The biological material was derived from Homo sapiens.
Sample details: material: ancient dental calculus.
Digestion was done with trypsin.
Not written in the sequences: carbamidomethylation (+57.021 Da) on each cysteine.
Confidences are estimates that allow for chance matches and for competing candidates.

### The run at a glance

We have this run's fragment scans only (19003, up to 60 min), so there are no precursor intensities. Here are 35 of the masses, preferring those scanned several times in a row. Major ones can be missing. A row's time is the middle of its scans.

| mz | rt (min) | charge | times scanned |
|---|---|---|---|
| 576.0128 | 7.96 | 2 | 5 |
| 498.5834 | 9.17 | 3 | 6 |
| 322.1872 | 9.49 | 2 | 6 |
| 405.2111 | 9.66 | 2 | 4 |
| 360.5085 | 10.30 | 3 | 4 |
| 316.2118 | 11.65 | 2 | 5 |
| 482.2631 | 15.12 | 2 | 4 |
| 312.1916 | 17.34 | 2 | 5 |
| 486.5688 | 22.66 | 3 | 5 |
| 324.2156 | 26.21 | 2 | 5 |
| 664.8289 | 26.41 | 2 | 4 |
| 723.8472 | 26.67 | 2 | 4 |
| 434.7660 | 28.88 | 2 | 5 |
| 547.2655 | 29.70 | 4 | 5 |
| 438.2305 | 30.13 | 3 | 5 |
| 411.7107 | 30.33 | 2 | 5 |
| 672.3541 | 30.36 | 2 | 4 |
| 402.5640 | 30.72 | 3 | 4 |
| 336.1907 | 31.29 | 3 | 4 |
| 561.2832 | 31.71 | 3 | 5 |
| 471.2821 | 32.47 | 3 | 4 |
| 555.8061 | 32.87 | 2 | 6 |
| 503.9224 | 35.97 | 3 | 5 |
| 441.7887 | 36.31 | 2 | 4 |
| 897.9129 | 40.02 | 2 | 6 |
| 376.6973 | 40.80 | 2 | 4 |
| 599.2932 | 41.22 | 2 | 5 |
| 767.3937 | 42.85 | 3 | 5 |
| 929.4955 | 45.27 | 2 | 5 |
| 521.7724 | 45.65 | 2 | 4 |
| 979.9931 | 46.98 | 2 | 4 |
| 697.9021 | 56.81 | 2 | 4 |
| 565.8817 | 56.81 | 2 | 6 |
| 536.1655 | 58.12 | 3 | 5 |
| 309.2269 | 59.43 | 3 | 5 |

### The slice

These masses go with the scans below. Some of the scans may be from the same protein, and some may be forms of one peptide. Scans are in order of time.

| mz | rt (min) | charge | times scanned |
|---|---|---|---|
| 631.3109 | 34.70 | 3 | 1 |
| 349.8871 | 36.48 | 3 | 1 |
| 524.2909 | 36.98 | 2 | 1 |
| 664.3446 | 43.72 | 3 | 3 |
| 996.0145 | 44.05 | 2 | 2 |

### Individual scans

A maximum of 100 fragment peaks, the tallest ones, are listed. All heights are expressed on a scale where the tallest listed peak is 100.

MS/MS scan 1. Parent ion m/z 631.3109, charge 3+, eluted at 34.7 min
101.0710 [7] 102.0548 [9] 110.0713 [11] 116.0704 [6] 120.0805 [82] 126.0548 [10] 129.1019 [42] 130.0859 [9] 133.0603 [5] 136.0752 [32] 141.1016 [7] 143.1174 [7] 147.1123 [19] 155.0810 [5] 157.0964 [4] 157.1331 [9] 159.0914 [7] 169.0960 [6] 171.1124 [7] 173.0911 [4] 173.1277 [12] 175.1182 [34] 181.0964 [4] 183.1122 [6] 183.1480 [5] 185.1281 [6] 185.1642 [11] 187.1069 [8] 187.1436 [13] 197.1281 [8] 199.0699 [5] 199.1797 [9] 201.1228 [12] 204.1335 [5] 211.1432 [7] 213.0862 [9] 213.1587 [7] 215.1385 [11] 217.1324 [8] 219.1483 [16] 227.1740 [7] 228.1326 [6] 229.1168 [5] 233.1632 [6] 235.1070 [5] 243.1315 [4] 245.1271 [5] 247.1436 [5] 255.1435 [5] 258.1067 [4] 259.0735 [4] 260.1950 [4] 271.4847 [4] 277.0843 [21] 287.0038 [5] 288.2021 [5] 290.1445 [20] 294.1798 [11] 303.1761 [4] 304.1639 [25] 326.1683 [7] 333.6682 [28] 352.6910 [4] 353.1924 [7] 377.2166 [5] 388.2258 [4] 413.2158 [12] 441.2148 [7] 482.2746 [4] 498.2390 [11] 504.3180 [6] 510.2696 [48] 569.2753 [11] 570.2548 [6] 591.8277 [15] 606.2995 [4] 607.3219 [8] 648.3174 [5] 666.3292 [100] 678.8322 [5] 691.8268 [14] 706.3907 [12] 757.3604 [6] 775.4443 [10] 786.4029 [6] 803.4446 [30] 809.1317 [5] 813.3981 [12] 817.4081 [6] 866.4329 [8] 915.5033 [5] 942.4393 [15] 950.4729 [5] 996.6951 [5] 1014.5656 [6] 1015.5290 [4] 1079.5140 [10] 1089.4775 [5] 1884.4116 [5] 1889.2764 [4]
Interpretation: PPPFAPPVM[Oxidation]EFPAAHDR
Certainty: 99%
Fragment matches:
imm E 102.05
imm H 110.07
imm F 120.08
int AP-CO 141.10
int AP 169.10
y1 175.12
int PV 197.13
int PF-CO 217.13
int PF 245.13
int M[Oxidation]E-H2O 259.07
int M[Oxidation]E 277.08
y2 290.14
int PPV 294.18
y6^2 333.67
int PPFA 413.22
int PPVM[Oxidation] 441.21
a5 482.27
y4 498.24
b5 510.27
y5 569.28
int PPVM[Oxidation]E 570.25
b6 607.32
y6-H2O 648.32
y6 666.33
y12^2 691.83
a8 775.44
b8 803.44
y7 813.40
y8 942.44
b9 950.47
b10 1079.51
y9 1089.48

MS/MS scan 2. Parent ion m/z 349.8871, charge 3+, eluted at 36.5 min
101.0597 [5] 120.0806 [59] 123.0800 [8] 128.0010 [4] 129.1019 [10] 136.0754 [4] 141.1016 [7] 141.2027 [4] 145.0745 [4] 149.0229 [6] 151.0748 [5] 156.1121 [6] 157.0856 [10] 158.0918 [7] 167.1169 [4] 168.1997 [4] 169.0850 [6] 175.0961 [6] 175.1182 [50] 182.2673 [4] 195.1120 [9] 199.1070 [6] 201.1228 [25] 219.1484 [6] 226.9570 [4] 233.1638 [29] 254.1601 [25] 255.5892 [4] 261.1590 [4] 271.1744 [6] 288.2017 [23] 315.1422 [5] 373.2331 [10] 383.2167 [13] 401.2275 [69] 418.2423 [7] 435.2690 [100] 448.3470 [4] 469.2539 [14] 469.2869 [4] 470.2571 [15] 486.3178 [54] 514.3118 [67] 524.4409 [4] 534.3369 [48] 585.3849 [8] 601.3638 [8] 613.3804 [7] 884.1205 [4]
Interpretation: RPFLVFIR
Certainty: 99%
Fragment matches:
imm F 120.08
y1-NH3 158.09
y1 175.12
int FL-CO 233.16
b2 254.16
int FL 261.16
y2-NH3 271.17
y2 288.20
a3 373.23
b3-H2O 383.22
b3 401.23
y3-NH3 418.24
y3 435.27
a4 486.32
b4 514.31
y4 534.34
a5 585.38
b5 613.38

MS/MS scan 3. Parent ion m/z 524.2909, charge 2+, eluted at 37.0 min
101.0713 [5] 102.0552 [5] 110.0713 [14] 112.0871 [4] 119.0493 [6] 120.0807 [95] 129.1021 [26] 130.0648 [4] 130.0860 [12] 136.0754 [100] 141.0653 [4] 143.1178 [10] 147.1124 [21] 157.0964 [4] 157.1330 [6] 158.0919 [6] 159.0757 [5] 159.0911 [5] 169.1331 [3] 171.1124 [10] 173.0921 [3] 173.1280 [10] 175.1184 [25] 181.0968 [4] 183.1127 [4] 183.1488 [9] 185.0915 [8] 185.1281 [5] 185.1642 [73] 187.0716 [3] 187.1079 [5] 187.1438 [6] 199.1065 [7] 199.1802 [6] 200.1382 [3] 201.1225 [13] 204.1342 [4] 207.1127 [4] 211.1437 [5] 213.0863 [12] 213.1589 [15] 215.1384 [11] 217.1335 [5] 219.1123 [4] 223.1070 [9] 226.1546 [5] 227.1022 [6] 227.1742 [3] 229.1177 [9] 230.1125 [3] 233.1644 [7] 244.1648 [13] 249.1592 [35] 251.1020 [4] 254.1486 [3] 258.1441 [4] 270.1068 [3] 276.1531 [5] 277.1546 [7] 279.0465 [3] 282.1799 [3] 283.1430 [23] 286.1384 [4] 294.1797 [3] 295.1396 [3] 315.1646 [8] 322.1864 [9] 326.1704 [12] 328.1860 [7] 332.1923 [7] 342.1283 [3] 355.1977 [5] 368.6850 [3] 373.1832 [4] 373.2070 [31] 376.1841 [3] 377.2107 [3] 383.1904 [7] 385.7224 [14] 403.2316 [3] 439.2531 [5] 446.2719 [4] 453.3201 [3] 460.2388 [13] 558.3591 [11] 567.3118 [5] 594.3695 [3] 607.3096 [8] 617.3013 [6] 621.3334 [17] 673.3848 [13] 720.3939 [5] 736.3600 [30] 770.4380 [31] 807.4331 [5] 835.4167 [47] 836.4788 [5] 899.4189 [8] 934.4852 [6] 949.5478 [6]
Interpretation: LVDLFSPEK
Certainty: 99%
Fragment matches:
imm E 102.06
imm F 120.08
y1-H2O 129.10
y1-NH3 130.09
y1 147.11
a2 185.16
b2 213.16
y2-H2O 258.14
y2 276.15
b3 328.19
y3-H2O 355.20
y3 373.21
int DLF 376.18
y4 460.24
y5 607.31
y6 720.39
y7 835.42
y8 934.49

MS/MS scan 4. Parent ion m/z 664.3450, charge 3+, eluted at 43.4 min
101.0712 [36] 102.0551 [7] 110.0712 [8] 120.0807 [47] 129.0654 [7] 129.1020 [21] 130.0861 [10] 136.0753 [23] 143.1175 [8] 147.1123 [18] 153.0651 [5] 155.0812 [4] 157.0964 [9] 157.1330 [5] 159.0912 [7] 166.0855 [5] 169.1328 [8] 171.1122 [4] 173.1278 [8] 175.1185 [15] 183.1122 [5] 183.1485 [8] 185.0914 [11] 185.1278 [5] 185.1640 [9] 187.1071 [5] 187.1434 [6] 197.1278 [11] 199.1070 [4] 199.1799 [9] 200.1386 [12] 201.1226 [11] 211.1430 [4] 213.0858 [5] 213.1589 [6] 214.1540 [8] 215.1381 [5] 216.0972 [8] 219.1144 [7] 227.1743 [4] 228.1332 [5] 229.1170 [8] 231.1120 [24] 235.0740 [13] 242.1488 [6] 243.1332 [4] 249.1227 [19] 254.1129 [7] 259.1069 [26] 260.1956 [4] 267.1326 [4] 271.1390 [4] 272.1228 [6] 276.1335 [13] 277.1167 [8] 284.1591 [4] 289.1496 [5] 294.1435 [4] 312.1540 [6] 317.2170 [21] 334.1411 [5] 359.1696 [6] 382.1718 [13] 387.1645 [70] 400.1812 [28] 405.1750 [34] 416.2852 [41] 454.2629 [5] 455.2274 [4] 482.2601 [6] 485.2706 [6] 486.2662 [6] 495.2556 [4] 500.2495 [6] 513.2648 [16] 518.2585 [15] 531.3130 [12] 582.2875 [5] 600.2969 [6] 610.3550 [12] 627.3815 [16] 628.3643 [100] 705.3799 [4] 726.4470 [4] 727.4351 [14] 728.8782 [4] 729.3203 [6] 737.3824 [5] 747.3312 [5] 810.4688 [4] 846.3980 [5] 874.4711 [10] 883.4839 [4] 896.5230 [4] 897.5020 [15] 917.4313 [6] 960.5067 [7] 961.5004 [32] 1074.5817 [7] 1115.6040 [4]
Interpretation: EFQLPSSQISM[Oxidation]VPN[Deamidated]VGLK
Certainty: 99%
Fragment matches:
imm Q 101.07
a1 102.06
imm F 120.08
y1-H2O 129.10
y1-NH3 130.09
int GL-CO 143.12
y1 147.11
int VG 157.10
int VP-CO 169.13
int GL 171.11
int IS-CO 173.13
int IS-H2O 183.11
int LP-CO 183.15
int PS 185.09
int VP 197.13
int IS 201.12
int LP 211.14
int PN[Deamidated] 213.09
int QL-CO 214.15
int SQ 216.10
int SM[Oxidation] 235.07
int QL 242.15
a2 249.12
int PSS-H2O 254.11
b2-H2O 259.11
y2 260.20
int PSS 272.12
int FQ 276.13
b2 277.12
int VPN[Deamidated] 312.15
y3 317.22
int SM[Oxidation]V 334.14
b3-H2O 387.16
int PSSQ 400.18
b3 405.18
y4 416.29
int PN[Deamidated]VGL 482.26
int FQLP 486.27
b4-H2O 500.25
int PSSQI 513.26
b4 518.26
y5 531.31
int PSSQIS 600.30
y6 628.36
y14-CH4SO^2 705.38
y7 727.44
y14^2 737.38
y8-CH4SO 810.47
y8 874.47
y9-CH4SO 897.50
b8 917.43
y9 961.50
y10 1074.58

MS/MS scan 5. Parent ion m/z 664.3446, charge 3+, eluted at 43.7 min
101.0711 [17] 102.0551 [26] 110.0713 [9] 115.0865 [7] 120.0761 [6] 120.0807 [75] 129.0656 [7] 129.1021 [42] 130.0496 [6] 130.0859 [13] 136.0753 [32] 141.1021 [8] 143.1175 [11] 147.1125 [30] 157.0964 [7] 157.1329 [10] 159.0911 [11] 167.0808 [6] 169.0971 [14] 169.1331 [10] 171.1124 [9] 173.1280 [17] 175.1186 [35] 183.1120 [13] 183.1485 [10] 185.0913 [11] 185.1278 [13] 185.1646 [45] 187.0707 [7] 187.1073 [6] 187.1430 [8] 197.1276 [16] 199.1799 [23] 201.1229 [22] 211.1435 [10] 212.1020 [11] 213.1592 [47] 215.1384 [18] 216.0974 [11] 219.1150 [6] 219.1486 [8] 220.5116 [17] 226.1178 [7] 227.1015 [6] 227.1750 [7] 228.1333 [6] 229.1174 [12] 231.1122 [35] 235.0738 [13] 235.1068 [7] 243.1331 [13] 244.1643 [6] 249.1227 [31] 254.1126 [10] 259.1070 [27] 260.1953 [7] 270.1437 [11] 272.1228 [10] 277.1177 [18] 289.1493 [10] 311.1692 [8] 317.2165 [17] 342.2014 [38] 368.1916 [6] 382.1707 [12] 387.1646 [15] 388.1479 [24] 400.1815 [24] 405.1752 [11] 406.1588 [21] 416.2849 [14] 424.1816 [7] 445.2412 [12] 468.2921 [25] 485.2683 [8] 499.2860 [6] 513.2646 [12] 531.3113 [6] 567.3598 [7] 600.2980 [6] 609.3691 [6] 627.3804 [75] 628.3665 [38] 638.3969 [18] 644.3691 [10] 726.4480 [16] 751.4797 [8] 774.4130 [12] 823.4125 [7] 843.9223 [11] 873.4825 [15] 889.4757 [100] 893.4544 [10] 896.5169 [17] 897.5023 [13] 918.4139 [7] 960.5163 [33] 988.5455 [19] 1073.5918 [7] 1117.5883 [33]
Same precursor as scan 4 and at about the same time. A modification may sit on another residue here, which would move the fragments between the two sites. Shared peaks include that scan's b2, b3, y1, y2, y3 and y4.
Interpretation: EFQLPSSQ[Deamidated]ISM[Oxidation]VPNVGLK
Certainty: 55%
Other candidates: EFQ[Deamidated]LPSSQISM[Oxidation]VPNVGLK, probability 40%
Fragment matches for the leading candidate:
imm Q 101.07
a1 102.06
imm F 120.08
y1-H2O 129.10
y1-NH3 130.09
y1 147.11
a2 249.12
int PSS-H2O 254.11
b2-H2O 259.11
y2 260.20
int PSS 272.12
b2 277.12
int VPN 311.17
y3 317.22
int PNVG 368.19
b3-H2O 387.16
b3-NH3 388.15
b3 405.18
y4 416.28
y6 627.38
y7 726.45
y8 873.48
y9-CH4SO 896.52
b8 918.41
y9 960.52
y10 1073.59

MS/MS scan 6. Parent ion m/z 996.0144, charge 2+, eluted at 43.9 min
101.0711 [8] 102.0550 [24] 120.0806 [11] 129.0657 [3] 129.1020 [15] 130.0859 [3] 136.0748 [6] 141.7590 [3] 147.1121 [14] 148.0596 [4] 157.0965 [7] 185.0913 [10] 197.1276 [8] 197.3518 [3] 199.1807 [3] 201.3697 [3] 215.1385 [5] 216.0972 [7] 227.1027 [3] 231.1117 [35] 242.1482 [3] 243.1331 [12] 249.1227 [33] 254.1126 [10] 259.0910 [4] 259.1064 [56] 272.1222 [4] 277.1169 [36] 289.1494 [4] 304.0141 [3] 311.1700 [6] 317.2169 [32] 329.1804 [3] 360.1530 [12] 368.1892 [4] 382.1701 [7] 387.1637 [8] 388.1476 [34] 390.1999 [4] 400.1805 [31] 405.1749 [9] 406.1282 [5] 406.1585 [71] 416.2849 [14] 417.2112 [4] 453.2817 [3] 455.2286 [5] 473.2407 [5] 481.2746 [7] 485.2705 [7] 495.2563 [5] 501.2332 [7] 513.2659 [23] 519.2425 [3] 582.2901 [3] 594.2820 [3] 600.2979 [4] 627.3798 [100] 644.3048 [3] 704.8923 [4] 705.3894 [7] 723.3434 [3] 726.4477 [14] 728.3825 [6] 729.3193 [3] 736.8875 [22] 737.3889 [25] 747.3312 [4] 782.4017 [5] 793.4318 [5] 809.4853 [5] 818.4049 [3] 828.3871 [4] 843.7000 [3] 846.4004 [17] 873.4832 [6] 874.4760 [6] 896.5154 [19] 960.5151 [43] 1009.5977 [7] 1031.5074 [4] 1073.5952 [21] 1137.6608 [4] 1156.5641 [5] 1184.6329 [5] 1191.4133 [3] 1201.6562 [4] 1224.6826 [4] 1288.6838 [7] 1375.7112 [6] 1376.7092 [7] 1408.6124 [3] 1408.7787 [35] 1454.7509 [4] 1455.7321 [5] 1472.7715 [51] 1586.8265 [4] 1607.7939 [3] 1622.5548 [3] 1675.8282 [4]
Same neutral mass as scan 4, at another charge. A modification may sit on another residue here, which would move the fragments between the two sites. The peaks in common include that scan's b2, y1, y3 and y4.
Interpretation: EFQ[Deamidated]LPSSQISM[Oxidation]VPNVGLK
Certainty: 99%
Fragment matches:
imm Q 101.07
a1 102.06
imm F 120.08
y1-H2O 129.10
y1-NH3 130.09
y1 147.11
int VG 157.10
int PS 185.09
int VP 197.13
int Q[Deamidated]L-CO 215.14
int SQ 216.10
int QI 242.15
int Q[Deamidated]L 243.13
a2 249.12
int PSS-H2O 254.11
b2-H2O 259.11
int PSS 272.12
b2 277.12
int VPN 311.17
y3 317.22
int SQI 329.18
int PNVG 368.19
b3-H2O 388.15
int FQ[Deamidated]L 390.20
int PSSQ 400.18
b3 406.16
y4 416.28
int PNVGL 481.27
b4-H2O 501.23
int PSSQI 513.27
b4 519.24
int PSSQIS 600.30
y6 627.38
y14-CH4SO^2 704.89
y14-CH4SO^2 iso1 705.39
y7 726.45
y14-NH3^2 728.38
y14^2 736.89
y14^2 iso1 737.39
y15^2 793.43
y8-CH4SO 809.49
y8 873.48
y9-CH4SO 896.52
y9 960.52
y10-CH4SO 1009.60
b9 1031.51
y10 1073.60
y11-CH4SO 1137.66
y11-NH3 1184.63
y11 1201.66
y12-CH4SO 1224.68
y12 1288.68
y13 1375.71
y13 iso1 1376.71
y14-CH4SO 1408.78
y14-H2O 1454.75
y14-NH3 1455.73
y14 1472.77

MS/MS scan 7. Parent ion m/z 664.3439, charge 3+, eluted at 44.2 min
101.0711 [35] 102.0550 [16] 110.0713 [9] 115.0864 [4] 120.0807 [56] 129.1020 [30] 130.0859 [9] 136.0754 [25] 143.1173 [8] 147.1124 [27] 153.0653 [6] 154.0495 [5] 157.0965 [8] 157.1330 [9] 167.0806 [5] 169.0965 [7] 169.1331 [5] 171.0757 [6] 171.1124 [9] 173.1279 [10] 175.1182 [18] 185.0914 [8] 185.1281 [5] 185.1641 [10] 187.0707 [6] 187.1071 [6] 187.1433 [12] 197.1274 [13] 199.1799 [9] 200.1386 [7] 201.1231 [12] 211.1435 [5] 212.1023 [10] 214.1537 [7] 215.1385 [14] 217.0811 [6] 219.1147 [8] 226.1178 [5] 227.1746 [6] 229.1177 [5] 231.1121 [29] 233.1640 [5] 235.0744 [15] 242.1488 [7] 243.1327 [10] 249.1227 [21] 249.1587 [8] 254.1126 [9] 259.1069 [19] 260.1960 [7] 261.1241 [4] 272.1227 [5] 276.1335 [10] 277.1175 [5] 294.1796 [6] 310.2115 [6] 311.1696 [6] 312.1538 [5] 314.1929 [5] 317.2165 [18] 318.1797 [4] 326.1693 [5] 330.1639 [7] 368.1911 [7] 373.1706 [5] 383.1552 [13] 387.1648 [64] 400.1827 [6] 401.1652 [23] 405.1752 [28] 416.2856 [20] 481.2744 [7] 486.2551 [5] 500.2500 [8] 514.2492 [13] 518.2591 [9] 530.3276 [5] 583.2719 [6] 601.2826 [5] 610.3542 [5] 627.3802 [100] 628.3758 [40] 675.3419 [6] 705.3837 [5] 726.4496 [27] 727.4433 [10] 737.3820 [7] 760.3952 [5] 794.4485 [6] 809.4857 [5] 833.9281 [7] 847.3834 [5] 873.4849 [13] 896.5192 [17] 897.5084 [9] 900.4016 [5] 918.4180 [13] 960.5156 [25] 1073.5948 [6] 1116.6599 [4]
Same precursor as scan 4. A modification may sit on another residue here, which would move the fragments between the two sites. The peaks in common include scan 4's b2, b3, b4, y1, y2, y3, y4 and y14^2.
Interpretation: EFQLPSSQ[Deamidated]ISM[Oxidation]VPNVGLK
Certainty: 90%
Fragment matches:
imm Q 101.07
a1 102.06
imm F 120.08
y1-H2O 129.10
y1-NH3 130.09
int GL-CO 143.12
y1 147.11
int VG 157.10
int PS-H2O 167.08
int VP-CO 169.13
int GL 171.11
int IS-CO 173.13
int PS 185.09
int VP 197.13
int IS 201.12
int LP 211.14
int PN 212.10
int QL-CO 214.15
int Q[Deamidated]I-CO 215.14
int SQ[Deamidated] 217.08
int SM[Oxidation] 235.07
int QL 242.15
int Q[Deamidated]I 243.13
a2 249.12
int PSS-H2O 254.11
b2-H2O 259.11
y2 260.20
int PSS 272.12
int FQ 276.13
b2 277.12
int VPN 311.17
int SQ[Deamidated]I-H2O 312.15
y6^2 314.19
y3 317.22
int SQ[Deamidated]I 330.16
int PNVG 368.19
b3-H2O 387.16
int PSSQ[Deamidated] 401.17
b3 405.18
y4 416.29
int PNVGL 481.27
b4-H2O 500.25
int PSSQ[Deamidated]I 514.25
b4 518.26
y5 530.33
int PSSQ[Deamidated]IS 601.28
y6-NH3 610.35
y6 627.38
y14-CH4SO^2 705.38
y7 726.45
y14^2 737.38
y8-CH4SO 809.49
y8 873.48
y9-CH4SO 896.52
b8-H2O 900.40
b8 918.42
y9 960.52
y10 1073.59

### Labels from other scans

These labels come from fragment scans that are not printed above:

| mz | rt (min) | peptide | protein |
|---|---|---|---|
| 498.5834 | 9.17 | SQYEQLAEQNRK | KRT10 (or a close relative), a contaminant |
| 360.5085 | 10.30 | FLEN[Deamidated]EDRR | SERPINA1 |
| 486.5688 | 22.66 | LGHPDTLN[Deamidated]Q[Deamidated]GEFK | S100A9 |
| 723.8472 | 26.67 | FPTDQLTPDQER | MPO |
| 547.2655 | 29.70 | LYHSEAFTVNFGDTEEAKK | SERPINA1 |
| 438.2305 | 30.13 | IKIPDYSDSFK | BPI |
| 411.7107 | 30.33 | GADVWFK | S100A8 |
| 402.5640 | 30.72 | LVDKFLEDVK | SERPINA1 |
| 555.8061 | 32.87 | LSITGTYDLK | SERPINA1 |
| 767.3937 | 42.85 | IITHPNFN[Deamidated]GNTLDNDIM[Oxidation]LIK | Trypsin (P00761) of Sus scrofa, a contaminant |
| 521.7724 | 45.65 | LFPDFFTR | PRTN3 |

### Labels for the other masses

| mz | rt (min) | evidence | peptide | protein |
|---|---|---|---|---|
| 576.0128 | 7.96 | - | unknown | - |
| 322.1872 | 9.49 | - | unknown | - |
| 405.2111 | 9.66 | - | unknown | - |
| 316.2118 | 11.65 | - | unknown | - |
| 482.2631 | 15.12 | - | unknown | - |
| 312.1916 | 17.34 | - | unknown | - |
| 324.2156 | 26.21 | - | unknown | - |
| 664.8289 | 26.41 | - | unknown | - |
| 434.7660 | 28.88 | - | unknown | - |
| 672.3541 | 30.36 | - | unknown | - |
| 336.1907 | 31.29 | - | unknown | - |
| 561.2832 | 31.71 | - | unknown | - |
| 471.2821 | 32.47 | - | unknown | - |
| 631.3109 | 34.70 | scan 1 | PPPFAPPVM[Oxidation]EFPAAHDR | BPI |
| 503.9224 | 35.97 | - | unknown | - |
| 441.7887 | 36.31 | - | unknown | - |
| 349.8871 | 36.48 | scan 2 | RPFLVFIR | SERPINC1 |
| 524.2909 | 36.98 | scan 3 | LVDLFSPEK | SERPINC1 |
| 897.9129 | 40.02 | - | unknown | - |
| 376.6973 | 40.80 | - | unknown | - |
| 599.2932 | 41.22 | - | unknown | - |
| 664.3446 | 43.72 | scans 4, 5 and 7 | EFQLPSSQISM[Oxidation]VPN[Deamidated]VGLK | BPI |
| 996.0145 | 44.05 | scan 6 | EFQ[Deamidated]LPSSQISM[Oxidation]VPNVGLK | BPI |
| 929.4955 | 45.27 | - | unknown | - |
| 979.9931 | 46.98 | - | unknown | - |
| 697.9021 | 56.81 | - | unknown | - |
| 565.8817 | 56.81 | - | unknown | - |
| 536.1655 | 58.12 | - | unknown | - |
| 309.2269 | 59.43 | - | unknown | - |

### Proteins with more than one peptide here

- Scans 1, 4, 5, 6 and 7: 2 peptides of Bactericidal permeability-increasing protein (BPI, P17213). These scans cover residues 91-108 and 267-283 of its 487 residues.
- Scans 2 and 3: 2 peptides of Antithrombin-III (SERPINC1, P01008). These scans cover residues 372-380 and 438-445 of its 464 residues.